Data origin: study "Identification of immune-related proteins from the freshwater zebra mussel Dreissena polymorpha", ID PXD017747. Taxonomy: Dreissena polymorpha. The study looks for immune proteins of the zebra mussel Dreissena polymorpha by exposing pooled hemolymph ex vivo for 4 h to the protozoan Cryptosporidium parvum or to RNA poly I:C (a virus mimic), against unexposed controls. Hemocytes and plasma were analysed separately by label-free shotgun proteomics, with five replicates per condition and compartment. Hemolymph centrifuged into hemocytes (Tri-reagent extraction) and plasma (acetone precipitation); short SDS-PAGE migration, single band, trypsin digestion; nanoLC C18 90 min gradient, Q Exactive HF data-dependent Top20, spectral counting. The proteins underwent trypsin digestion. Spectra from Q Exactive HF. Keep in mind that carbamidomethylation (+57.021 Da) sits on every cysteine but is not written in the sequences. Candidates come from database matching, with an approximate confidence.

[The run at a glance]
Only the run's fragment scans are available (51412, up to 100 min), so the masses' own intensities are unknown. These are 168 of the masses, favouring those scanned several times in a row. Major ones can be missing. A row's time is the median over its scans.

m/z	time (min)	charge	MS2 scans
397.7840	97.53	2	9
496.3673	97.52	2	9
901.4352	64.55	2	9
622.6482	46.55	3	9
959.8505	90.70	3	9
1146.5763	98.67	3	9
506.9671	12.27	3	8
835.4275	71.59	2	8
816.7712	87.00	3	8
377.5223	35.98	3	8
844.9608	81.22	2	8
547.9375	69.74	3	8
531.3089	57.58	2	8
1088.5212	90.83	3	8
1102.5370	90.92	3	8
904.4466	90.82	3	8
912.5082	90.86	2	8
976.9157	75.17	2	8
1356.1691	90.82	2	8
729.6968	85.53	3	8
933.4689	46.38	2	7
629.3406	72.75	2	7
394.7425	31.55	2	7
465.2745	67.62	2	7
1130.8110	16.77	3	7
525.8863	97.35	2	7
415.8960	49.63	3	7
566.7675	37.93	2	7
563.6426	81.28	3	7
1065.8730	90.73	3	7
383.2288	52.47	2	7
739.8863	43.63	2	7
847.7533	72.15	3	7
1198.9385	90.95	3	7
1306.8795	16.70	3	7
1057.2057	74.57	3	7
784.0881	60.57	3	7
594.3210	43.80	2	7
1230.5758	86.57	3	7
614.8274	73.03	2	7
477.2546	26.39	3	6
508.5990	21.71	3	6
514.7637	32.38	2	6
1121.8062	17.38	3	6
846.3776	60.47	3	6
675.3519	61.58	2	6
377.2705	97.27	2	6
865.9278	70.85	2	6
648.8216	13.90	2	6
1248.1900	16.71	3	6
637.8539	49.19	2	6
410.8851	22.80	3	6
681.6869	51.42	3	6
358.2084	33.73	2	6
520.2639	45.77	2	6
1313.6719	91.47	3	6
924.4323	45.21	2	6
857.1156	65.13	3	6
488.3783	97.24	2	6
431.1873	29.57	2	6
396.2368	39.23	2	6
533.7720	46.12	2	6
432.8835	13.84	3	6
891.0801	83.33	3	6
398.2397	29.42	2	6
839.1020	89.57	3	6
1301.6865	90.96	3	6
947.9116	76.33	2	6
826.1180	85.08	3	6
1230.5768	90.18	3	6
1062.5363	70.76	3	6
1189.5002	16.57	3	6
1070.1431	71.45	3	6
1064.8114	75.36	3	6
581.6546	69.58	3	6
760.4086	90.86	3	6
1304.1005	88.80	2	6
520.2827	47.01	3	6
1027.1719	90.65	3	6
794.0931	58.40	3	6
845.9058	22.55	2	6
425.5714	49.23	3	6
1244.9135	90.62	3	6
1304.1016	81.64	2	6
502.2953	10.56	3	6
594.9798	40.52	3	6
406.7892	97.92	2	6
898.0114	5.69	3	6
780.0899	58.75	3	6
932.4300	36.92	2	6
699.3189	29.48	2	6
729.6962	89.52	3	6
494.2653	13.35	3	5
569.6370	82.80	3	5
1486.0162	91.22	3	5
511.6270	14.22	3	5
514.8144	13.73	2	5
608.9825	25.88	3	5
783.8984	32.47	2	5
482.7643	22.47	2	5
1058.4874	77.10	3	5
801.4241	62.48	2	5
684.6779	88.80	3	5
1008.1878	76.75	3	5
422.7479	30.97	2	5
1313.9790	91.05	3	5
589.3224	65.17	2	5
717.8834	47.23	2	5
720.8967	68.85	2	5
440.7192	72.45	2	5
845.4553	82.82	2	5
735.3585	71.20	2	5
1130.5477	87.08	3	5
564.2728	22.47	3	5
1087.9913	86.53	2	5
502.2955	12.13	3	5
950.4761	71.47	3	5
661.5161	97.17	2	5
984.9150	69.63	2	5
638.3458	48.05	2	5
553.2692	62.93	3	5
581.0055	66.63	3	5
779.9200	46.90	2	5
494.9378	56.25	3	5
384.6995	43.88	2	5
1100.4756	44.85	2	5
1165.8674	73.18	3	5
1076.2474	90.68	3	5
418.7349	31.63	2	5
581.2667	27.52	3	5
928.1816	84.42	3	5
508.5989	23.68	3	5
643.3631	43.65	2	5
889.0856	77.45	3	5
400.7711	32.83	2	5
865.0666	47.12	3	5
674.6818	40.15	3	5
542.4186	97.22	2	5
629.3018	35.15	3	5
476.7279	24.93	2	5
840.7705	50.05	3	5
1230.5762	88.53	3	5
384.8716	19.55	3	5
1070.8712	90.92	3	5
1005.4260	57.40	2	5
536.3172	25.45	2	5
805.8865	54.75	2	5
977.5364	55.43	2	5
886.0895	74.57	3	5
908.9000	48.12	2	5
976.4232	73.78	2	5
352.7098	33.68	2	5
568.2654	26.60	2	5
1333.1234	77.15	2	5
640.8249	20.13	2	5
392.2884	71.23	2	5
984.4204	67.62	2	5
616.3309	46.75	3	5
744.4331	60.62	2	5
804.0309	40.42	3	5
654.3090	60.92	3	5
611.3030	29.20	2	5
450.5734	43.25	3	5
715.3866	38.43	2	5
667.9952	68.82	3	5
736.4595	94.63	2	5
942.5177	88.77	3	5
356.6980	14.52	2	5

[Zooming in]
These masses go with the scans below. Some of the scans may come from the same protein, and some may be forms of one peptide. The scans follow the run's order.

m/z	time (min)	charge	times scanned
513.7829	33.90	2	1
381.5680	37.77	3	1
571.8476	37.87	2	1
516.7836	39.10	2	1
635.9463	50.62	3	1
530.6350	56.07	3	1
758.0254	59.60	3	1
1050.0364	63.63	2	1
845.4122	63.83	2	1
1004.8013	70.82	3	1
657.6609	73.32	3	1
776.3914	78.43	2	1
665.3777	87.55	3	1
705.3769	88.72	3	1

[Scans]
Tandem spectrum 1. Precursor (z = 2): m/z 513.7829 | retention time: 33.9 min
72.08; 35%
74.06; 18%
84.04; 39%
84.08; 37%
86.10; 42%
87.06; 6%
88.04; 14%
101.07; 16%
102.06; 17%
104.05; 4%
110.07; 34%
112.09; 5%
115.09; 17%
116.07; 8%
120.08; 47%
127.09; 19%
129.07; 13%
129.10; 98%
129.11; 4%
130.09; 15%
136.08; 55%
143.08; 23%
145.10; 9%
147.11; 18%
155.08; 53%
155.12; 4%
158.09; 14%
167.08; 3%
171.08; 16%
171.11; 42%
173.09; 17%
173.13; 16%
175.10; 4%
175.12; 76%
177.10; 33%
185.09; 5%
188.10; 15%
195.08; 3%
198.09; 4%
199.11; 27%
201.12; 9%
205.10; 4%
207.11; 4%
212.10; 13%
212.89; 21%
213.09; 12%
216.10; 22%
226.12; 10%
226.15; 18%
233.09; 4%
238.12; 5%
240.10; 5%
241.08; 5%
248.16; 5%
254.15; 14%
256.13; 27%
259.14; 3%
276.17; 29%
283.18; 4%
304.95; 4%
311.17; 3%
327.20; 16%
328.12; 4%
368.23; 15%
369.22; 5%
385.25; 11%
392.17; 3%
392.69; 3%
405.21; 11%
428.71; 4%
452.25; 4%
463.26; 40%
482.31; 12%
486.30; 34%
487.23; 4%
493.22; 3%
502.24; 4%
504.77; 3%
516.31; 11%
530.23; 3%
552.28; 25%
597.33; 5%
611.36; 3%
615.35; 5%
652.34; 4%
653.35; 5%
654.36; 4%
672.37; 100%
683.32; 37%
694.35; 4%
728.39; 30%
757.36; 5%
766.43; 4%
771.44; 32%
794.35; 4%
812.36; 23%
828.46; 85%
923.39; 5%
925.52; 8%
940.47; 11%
What each peak is:
672.37,y6
828.46,y8
175.12,y1
171.11,a2
86.10,imm. L/I
463.26,y9++
84.04,imm. E-H2O
72.08,imm. V
486.30,y4
771.44,y7
256.13,b3
199.11,b2
74.06,a1
102.06,imm. E
368.23,y3-NH3
158.09,y1-NH3
254.15,internal PGV
385.25,y3
238.12,b3-H2O
597.33,y5-H2O
112.09,imm. R-NH3
615.35,y5
129.11,imm. R
654.36,y6-H2O
504.77,precursor-H2O++
311.17,internal PGVG
Candidate sequences: {"TPGVGETPIR": 0.99}
Protein: DNA replication licensing factor MCM4 (DPMN_179820, A0A9D4EHU2)

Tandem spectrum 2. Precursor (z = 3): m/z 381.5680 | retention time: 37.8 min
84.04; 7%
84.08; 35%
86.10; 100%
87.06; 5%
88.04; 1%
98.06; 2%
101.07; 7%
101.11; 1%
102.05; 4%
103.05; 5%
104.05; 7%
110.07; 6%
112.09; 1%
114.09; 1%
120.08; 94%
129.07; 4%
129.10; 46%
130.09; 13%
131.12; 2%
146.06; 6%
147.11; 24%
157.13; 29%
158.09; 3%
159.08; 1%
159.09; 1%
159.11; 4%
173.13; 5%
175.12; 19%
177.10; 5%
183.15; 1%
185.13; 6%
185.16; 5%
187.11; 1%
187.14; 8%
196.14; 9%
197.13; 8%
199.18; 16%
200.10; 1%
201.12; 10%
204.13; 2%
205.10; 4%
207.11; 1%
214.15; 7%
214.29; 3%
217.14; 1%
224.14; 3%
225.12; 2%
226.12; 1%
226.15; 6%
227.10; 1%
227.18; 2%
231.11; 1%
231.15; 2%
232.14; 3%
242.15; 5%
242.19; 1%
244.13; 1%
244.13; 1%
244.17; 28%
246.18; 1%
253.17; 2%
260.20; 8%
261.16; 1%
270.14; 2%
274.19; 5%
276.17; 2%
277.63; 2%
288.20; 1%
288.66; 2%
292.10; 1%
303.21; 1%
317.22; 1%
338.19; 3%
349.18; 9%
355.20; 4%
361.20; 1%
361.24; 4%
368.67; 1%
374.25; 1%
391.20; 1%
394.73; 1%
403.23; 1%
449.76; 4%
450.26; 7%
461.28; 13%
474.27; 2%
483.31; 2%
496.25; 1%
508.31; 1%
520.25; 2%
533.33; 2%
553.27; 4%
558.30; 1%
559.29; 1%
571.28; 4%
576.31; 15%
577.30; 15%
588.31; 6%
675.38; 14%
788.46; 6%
What each peak is:
86.10,imm. L/I
84.08,imm. K-NH3
175.12,y1
199.18,a2
576.31,y5
675.38,y6
461.28,y4
84.04,imm. Q-NH3
101.07,imm. Q
450.26,y8-NH3++
788.46,y7
449.76,y8-H2O++
338.19,y6++
158.09,y1-NH3
227.18,b2
231.15,y4++
288.66,y5++
559.29,y5-NH3
101.11,imm. K
112.09,imm. R-NH3
303.21,y2
374.25,y3
558.30,y5-H2O
88.04,imm. D
394.73,y7++
Candidate sequences: {"LLQIVDSAKR": 0.99}
Protein: Beta-hexosaminidase (DPMN_038219, A0A9D4MGN2)

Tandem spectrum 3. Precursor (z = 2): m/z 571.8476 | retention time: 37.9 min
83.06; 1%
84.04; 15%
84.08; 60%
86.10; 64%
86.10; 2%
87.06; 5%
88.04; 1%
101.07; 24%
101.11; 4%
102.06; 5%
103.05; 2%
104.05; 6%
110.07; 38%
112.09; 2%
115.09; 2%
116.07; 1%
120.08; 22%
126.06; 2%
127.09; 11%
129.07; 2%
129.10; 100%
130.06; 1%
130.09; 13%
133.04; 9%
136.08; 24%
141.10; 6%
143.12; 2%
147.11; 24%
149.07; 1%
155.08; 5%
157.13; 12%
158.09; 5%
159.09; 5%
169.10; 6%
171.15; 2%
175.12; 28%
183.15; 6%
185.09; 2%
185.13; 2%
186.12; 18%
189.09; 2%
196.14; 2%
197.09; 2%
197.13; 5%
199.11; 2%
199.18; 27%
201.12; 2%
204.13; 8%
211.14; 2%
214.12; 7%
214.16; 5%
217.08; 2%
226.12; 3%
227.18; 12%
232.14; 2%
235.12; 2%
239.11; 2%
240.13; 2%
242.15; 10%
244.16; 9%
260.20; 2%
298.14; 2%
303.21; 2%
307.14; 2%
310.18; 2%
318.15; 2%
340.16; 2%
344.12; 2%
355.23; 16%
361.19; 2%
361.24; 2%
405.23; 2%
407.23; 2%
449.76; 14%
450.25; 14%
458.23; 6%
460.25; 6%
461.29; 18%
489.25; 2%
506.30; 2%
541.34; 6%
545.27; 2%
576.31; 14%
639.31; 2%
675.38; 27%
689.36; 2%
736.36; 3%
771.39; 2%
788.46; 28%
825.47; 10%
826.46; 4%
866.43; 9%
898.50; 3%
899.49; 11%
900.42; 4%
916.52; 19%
Same neutral mass as scan 2, in a different charge state and at about the same time. The peaks in common include that scan's b2, y1, y2, y4, y5, y6 and y7.
What each peak is:
86.10,imm. L/I
84.08,imm. K-NH3
175.12,y1
788.46,y7
675.38,y6
199.18,a2
101.07,imm. Q
916.52,y8
461.29,y4
355.23,b3
84.04,imm. Q-NH3
576.31,y5
450.25,y8-NH3++
449.76,y8-H2O++
227.18,b2
899.49,y8-NH3
158.09,y1-NH3
101.11,imm. K
506.30,y9-H2O++
112.09,imm. R-NH3
303.21,y2
88.04,imm. D
Candidate sequences: {"LLQIVDSAKR": 0.99}
Protein: Beta-hexosaminidase (DPMN_038219, A0A9D4MGN2)

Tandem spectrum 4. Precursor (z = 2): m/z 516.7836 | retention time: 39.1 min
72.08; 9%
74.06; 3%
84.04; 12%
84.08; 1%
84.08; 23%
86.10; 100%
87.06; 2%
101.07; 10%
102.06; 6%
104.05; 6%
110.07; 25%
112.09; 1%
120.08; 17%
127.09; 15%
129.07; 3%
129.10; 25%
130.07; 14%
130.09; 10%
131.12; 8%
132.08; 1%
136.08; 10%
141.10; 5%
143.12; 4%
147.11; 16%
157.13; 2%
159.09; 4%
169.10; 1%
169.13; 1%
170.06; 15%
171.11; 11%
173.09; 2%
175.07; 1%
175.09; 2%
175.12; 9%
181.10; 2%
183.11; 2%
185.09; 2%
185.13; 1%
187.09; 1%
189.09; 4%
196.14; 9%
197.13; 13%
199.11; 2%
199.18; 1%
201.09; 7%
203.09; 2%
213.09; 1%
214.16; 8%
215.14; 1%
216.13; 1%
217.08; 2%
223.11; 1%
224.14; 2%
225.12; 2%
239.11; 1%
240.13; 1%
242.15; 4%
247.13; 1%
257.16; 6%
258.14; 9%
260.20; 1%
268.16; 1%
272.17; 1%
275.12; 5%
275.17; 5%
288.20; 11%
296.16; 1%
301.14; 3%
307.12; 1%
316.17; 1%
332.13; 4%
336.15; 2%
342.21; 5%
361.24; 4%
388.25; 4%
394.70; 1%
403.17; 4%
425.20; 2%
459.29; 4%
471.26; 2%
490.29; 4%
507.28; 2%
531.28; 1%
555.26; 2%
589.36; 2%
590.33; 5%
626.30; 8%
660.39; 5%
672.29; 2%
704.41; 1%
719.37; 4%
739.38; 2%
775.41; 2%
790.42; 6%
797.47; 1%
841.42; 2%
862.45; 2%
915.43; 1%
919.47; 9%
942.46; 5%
What each peak is:
86.10,imm. L/I
129.10,y1-H2O
84.08,imm. K-NH3
147.11,y1
84.04,imm. E-H2O
171.11,b2
130.09,y1-NH3
258.14,b3
919.47,y9
72.08,imm. V
102.06,imm. E
660.39,y6
361.24,y3
490.29,y4
143.12,a2
74.06,imm. T
589.36,y5
862.45,y8
775.41,y7
240.13,b3-H2O
260.20,y2
Candidate sequences: {"LGSDAVETLK": 0.99}
Protein: FAS1 domain-containing protein (DPMN_084567, A0A9D3YET0)
Probably co-isolated: QLAEMAIQK (2+), giving b2 242.15, y2 275.17, y3 388.25, y4 459.29, y5 590.33, y7 790.42

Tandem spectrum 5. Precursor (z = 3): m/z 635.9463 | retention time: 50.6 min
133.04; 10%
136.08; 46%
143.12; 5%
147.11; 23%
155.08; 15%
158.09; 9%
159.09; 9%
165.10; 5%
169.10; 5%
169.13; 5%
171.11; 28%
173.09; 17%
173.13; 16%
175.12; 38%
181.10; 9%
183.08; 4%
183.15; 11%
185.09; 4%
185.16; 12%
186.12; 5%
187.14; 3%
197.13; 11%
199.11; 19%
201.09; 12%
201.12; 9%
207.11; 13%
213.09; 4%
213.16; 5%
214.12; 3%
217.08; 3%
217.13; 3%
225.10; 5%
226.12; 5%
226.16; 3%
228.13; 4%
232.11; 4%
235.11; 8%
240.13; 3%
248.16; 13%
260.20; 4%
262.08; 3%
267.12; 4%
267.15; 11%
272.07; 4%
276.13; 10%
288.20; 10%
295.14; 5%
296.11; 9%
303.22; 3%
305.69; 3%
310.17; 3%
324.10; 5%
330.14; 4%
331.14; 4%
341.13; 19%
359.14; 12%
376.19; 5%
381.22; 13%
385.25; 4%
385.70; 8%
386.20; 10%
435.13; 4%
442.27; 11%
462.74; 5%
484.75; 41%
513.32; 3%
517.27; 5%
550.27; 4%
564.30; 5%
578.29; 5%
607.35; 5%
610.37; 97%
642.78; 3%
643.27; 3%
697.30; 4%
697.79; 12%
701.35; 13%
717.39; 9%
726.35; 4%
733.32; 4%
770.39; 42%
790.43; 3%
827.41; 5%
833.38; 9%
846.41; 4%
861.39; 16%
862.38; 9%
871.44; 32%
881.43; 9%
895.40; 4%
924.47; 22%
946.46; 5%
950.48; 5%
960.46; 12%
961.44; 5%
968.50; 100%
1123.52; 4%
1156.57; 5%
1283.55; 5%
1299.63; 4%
What each peak is:
136.08,imm. Y
147.11,y1
173.09,a2
861.39,y7
701.35,y6
248.16,y2
960.46,y8
697.79,y11-NH3++
201.09,b2
133.04,imm. C(cam)
564.30,y5
1283.55,y10
1123.52,y9
183.08,b2-H2O
697.30,y11-H2O++
330.14,b3-H2O
Candidate sequences: {"EAFFQCYVCHNTTTK": 0.99}
Protein: DNA replication licensing factor MCM4 (DPMN_179820, A0A9D4EHU2)

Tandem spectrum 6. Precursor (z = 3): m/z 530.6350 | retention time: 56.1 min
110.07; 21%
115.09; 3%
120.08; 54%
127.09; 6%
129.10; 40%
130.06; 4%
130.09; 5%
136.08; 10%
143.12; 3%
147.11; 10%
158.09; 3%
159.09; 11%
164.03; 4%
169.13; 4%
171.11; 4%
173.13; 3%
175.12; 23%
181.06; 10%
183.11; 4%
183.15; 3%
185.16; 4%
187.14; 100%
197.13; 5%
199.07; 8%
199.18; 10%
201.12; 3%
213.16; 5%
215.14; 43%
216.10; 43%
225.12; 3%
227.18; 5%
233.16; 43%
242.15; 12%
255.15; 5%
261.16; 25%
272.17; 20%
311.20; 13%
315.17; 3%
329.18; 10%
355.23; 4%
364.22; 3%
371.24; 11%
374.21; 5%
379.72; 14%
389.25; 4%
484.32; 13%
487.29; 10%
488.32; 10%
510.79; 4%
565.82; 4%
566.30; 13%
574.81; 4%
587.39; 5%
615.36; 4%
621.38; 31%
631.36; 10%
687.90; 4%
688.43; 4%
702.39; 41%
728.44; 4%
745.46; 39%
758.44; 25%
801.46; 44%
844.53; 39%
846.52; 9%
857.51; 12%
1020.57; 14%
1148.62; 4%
What each peak is:
216.10,b2
621.38,y5
758.44,y6
175.12,y1
110.07,imm. H
272.17,y2
379.72,y6++
1020.57,y8
311.20,y5++
484.32,y4
566.30,y9-NH3++
857.51,y7
371.24,y3
631.36,y10++
329.18,b3
136.08,imm. Y
199.07,b2-NH3
255.15,y2-NH3
355.23,internal QLL
510.79,y8++
574.81,y9++
1148.62,y9
687.90,y11++
158.09,y1-NH3
Candidate sequences: {"SQLLQYVHHLVPR": 0.99}
Protein: DNA replication licensing factor MCM4 (DPMN_179820, A0A9D4EHU2)
Probably co-isolated: FLVSQLAAGR (2+), giving b2 261.16, y4 374.21, y6 615.36, y7 702.39, y8 801.46

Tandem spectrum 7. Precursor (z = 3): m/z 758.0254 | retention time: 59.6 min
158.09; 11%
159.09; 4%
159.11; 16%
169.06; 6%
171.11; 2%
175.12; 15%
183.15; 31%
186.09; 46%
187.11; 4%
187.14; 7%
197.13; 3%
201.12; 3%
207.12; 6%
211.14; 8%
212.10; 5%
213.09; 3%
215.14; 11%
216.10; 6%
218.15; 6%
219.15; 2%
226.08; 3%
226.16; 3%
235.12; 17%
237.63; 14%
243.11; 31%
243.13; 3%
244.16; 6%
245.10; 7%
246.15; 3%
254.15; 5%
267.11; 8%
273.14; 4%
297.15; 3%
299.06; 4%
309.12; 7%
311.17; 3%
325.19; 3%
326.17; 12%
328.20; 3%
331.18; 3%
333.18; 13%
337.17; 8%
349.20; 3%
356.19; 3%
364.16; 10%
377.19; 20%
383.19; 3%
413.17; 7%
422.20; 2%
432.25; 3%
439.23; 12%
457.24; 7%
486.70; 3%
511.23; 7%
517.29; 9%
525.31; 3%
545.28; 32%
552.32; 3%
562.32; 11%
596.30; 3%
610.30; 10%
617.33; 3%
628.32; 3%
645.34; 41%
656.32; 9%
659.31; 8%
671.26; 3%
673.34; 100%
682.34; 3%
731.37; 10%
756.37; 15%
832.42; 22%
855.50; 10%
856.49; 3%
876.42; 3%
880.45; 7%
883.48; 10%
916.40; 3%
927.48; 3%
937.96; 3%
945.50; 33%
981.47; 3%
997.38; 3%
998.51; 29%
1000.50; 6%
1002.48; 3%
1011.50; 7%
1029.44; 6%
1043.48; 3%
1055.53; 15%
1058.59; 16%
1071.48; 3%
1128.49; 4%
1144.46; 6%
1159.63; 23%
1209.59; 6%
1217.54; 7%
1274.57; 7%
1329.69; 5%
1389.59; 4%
What each peak is:
673.34,b6
645.34,a6
545.28,b5
998.51,b9
377.19,b3
1055.53,b10
756.37,y6
237.63,b4++
364.16,internal PHE
610.30,internal PHEFV
883.48,b8
517.29,a5
656.32,b6-NH3
337.17,b6++
659.31,y5
1217.54,y10
1274.57,y11
511.23,internal PHEF
1209.59,b12
212.10,internal GPG
1389.59,y12
273.14,b5++
916.40,y7
246.15,y2
383.19,internal PIDG
981.47,b9-NH3
349.20,a3
297.15,internal PAQ
596.30,b12-H2O++
Candidate sequences: {"RGYPAQPIDGPGFCPHEFVQ": 0.99}
Protein: Beta-hexosaminidase (DPMN_038219, A0A9D4MGN2)

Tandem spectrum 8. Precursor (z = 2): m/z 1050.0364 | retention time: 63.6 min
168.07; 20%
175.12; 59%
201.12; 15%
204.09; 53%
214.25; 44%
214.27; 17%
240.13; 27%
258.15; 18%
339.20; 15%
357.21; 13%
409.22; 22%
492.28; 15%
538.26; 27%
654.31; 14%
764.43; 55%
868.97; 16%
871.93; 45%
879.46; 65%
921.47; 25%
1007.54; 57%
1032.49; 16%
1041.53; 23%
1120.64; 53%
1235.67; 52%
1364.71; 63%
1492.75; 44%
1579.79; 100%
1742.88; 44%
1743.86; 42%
What each peak is:
1579.79,y13
879.46,y7
1364.71,y11
175.12,y1
1007.54,y8
764.43,y6
1120.64,y9
1235.67,y10
871.93,y14++
1492.75,y12
1742.88,y14
240.13,b2-H2O
538.26,y4
921.47,y15++
1041.53,precursor-NH3++
409.22,y3
258.15,b2
339.20,b3-H2O
357.21,b3
Candidate sequences: {"KEVYSQEDIKDLIEYAR": 0.98}
Protein: Beta-hexosaminidase (DPMN_038219, A0A9D4MGN2)

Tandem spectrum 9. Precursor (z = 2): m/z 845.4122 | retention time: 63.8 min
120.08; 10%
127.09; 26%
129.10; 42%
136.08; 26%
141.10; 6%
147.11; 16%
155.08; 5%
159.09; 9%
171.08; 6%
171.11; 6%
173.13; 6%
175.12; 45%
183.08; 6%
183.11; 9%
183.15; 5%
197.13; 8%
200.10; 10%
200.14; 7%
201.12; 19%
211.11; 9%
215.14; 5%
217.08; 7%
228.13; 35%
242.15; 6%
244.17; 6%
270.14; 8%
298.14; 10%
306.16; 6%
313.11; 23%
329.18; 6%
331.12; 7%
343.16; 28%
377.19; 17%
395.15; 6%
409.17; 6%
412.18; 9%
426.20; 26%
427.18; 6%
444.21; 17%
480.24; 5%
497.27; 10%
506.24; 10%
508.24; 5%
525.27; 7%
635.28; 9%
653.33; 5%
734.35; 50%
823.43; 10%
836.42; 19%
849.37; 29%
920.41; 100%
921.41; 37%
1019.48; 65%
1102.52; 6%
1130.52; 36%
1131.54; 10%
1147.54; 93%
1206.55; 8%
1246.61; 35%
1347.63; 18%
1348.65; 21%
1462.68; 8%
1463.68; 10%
What each peak is:
920.41,y8
1147.54,y10
1019.48,y9
734.35,y6
175.12,y1
1130.52,y10-NH3
1246.61,y11
228.13,b2
849.37,y7
343.16,b3
426.20,b4-H2O
313.11,internal NDT-H2O
201.12,internal TV
377.19,y3
444.21,b4
506.24,y4
823.43,b8-H2O
1463.68,y13 isotope
635.28,y5
211.11,b2-NH3
183.11,internal TV-H2O
1462.68,y13
331.12,internal NDT
217.08,internal DT
200.14,a2
329.18,internal TVQ
427.18,b4-NH3
171.11,internal VA
173.13,internal TV-CO
306.16,y2
653.33,b6-H2O
Candidate sequences: {"LNDTVQVADVEEAMR": 0.99}
Protein: DNA replication licensing factor MCM4 (DPMN_179820, A0A9D4EHU2)

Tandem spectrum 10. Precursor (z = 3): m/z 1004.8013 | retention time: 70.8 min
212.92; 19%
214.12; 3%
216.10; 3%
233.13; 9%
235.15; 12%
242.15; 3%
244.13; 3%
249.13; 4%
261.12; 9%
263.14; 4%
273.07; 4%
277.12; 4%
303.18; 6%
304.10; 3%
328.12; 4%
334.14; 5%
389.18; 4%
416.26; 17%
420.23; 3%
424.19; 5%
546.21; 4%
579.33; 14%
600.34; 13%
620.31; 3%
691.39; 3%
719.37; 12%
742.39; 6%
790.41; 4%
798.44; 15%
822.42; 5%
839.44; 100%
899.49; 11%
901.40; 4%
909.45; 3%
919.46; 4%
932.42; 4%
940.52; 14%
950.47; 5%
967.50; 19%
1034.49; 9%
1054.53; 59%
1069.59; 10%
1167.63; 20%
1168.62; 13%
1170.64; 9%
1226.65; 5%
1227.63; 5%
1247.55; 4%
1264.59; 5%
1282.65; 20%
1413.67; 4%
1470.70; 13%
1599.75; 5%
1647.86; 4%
What each peak is:
839.44,y6
1054.53,y8
1167.63,y9
1282.65,y10
967.50,y7
416.26,y3
579.33,y4
1470.70,y12
719.37,b6
235.15,a2
233.13,internal PY-CO
1034.49,b9
261.12,internal PY
742.39,y5
303.18,y2
950.47,y7-NH3
424.19,internal PYY
1599.75,y13
1264.59,b11
822.42,y6-NH3
334.14,internal FEG
249.13,internal TF
790.41,b7
277.12,internal FE
389.18,internal QPY
1247.55,b11-NH3
263.14,b2
919.46,b8
1413.67,y11
620.31,b5
216.10,internal SQ
420.23,y6++
304.10,internal GMD
244.13,internal DK
242.15,internal LQ
214.12,internal NV
Candidate sequences: {"YVDKNVAEDETFEGMDISQPYYLQR selected as M+2": 0.99}
Protein: DNA replication licensing factor MCM4 (DPMN_179820, A0A9D4EHU2)

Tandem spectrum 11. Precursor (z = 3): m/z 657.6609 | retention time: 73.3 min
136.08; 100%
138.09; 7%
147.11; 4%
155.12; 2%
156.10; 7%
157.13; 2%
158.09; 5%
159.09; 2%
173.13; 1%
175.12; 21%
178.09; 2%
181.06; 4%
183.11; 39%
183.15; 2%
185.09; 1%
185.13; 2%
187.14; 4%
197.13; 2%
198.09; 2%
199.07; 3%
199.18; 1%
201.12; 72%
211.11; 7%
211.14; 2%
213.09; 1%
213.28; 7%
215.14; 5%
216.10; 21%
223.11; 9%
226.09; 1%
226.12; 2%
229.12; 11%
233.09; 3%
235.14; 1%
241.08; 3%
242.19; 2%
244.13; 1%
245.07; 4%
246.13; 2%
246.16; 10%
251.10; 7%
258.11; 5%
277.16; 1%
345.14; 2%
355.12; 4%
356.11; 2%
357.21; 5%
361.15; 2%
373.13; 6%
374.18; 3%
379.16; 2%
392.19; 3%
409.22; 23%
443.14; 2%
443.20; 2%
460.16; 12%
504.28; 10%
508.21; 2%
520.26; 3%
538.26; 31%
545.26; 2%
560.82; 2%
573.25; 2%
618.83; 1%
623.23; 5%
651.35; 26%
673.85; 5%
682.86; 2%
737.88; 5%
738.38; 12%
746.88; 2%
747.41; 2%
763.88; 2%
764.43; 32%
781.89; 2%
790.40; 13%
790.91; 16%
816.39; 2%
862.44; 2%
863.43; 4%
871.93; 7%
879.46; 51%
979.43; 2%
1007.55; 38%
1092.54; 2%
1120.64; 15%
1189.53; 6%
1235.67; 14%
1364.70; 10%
Compared with scan 8, this peptide measures about 128.10 Da lighter. Shared peaks include that scan's y4, y6, y7, y8, y9, y10, y11 and y14++. Shifted by that mass: scan 8's b3 to 229.12 (b2 here).
What each peak is:
136.08,imm. Y
201.12,a2
879.46,y7
1007.55,y8
764.43,y6
538.26,y4
651.35,y5
409.22,y3
216.10,internal SQ
175.12,y1
790.91,y13++ isotope
1120.64,y9
1235.67,y10
790.40,y13++
460.16,internal SQED
738.38,y12-NH3++
229.12,b2
504.28,y8++
1364.70,y11
246.16,y2
223.11,internal YS-CO
211.11,b2-H2O
251.10,internal YS
871.93,y14++
373.13,internal QED
1189.53,b10-H2O
357.21,internal DIK
258.11,internal QE
673.85,y11-H2O++
158.09,y1-NH3
737.88,y12-H2O++
355.12,internal QED-H2O
245.07,internal ED
233.09,internal YS-H2O
520.26,y4-H2O
374.18,b3-H2O
392.19,y3-NH3
560.82,y9++
345.14,internal SQE
198.09,internal SQ-H2O
746.88,y12++
682.86,y11++
747.41,y6-NH3
508.21,internal YSQE
379.16,internal YSQ
242.19,internal IK
862.44,y7-NH3
781.89,b13++
244.13,internal KD
Candidate sequences: {"EVYSQEDIKDLIEYAR": 0.99}
Protein: Beta-hexosaminidase (DPMN_038219, A0A9D4MGN2)

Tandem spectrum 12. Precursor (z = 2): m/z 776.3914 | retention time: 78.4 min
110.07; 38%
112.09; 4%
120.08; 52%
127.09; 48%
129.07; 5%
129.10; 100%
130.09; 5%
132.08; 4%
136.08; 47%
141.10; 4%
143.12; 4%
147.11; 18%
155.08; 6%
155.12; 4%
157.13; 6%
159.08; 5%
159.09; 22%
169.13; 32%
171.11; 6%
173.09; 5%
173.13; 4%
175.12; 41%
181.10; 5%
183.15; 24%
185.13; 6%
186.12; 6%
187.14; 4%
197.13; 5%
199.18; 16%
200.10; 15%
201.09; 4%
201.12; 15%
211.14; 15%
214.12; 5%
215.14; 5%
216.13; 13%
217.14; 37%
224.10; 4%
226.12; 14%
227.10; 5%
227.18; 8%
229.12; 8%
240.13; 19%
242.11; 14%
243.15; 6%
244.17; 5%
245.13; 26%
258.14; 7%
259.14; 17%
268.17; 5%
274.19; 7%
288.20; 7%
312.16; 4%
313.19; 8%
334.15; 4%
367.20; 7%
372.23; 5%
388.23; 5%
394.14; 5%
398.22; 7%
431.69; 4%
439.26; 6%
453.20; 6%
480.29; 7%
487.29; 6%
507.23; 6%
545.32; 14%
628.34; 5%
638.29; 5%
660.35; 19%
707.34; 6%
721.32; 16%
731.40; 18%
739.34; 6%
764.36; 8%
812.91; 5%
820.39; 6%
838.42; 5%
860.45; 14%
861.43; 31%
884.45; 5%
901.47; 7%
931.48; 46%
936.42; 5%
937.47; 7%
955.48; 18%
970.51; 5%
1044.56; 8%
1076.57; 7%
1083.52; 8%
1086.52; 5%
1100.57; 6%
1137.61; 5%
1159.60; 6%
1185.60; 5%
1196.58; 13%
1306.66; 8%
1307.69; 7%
What each peak is:
120.08,imm. F
931.48,y9
175.12,y1
217.14,a2
245.13,b2
240.13,internal TGV-H2O
731.40,y7
860.45,y8
1044.56,y10
1306.66,y12
258.14,internal TGV
274.19,y2
507.23,b4
820.39,b7
1159.60,y11
394.14,internal MFD
112.09,imm. R-NH3
Candidate sequences: {"LMFDIAEATGVEVR selected as M+1": 0.90}
Protein: Fibronectin type III-like domain-containing protein (DPMN_050007, A0A9D4HLU8)

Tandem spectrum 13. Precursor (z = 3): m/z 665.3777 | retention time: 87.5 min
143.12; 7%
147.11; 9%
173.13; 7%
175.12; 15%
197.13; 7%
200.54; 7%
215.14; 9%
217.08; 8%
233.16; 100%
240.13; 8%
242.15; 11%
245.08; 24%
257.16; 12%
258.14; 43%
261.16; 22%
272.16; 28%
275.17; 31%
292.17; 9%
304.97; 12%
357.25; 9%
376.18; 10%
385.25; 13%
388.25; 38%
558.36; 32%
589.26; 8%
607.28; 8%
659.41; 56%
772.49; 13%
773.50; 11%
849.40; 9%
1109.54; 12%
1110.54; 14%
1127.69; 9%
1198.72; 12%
What each peak is:
233.16,a2
659.41,y6
258.14,y2-NH3
388.25,y3
558.36,y5
275.17,y2
272.16,internal LTG
245.08,internal DE
261.16,b2
1110.54,b9 isotope
385.25,internal ILTG
772.49,y7
1109.54,b9
257.16,y2-H2O
1198.72,y11
242.15,internal IQ
376.18,b3
292.17,internal YK
849.40,b7-H2O
147.11,y1
215.14,internal LT
1127.69,y10
217.08,internal DE-CO
197.13,internal LT-H2O
Candidate sequences: {"FLDEYKALEILTGIIQK": 0.99}
Protein: Protein saal1 (DPMN_010487, A0A9D4MYV3)

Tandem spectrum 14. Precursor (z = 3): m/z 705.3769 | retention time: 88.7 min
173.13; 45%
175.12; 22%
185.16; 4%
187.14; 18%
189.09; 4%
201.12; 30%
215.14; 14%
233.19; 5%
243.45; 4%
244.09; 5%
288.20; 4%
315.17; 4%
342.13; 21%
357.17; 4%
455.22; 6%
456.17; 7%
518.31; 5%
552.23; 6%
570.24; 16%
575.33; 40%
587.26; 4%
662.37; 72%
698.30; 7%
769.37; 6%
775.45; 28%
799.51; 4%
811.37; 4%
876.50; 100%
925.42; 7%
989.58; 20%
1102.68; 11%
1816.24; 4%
What each peak is:
876.50,y8
662.37,y6
173.13,a2
575.33,y5
201.12,b2
775.45,y7
175.12,y1
342.13,internal PED
989.58,y9
187.14,internal IT-CO
570.24,internal PEDID
215.14,internal IT
1102.68,y10
698.30,internal PEDIDQ
456.17,internal NPED
455.22,internal PEDI
769.37,b7
244.09,internal DQ
518.31,y4
357.17,internal IDQ
315.17,b3
288.20,y2
Candidate sequences: {"SLNPEDIDQLITISGMVIR": 0.99}
Protein: DNA replication licensing factor MCM4 (DPMN_179820, A0A9D4EHU2)

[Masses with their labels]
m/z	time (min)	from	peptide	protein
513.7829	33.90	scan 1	TPGVGETPIR	DNA replication licensing factor MCM4 (A0A9D4EHU2)
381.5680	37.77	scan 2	LLQIVDSAKR	Beta-hexosaminidase (A0A9D4MGN2)
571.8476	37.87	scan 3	LLQIVDSAKR	Beta-hexosaminidase (A0A9D4MGN2)
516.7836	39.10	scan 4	LGSDAVETLK	FAS1 domain-containing protein (A0A9D3YET0)
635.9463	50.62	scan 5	EAFFQCYVCHNTTTK	DNA replication licensing factor MCM4 (A0A9D4EHU2)
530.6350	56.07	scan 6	SQLLQYVHHLVPR	DNA replication licensing factor MCM4 (A0A9D4EHU2)
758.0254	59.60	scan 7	RGYPAQPIDGPGFCPHEFVQ	Beta-hexosaminidase (A0A9D4MGN2)
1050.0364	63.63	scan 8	KEVYSQEDIKDLIEYAR	Beta-hexosaminidase (A0A9D4MGN2)
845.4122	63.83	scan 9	LNDTVQVADVEEAMR	DNA replication licensing factor MCM4 (A0A9D4EHU2)
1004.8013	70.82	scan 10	YVDKNVAEDETFEGMDISQPYYLQR selected as M+2	DNA replication licensing factor MCM4 (A0A9D4EHU2)
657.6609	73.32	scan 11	EVYSQEDIKDLIEYAR	Beta-hexosaminidase (A0A9D4MGN2)
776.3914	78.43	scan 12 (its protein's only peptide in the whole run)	LMFDIAEATGVEVR selected as M+1	Fibronectin type III-like domain-containing protein (A0A9D4HLU8) (rests on one peptide)
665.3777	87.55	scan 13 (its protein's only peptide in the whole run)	FLDEYKALEILTGIIQK	Protein saal1 (A0A9D4MYV3) (rests on one peptide)
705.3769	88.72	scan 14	SLNPEDIDQLITISGMVIR	DNA replication licensing factor MCM4 (A0A9D4EHU2)

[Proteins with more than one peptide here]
- Scans 1, 5, 6, 9, 10 and 14: 6 peptides of DNA replication licensing factor MCM4 (DPMN_179820, A0A9D4EHU2). These scans cover residues 97-106, 170-194, 271-289, 299-313, 516-528 and 748-762 of its 864 residues.
- Scans 2, 3, 7, 8 and 11: 4 peptides of Beta-hexosaminidase (DPMN_038219, A0A9D4MGN2). These scans cover residues 264-280, 392-401 and 539-558 of its 559 residues.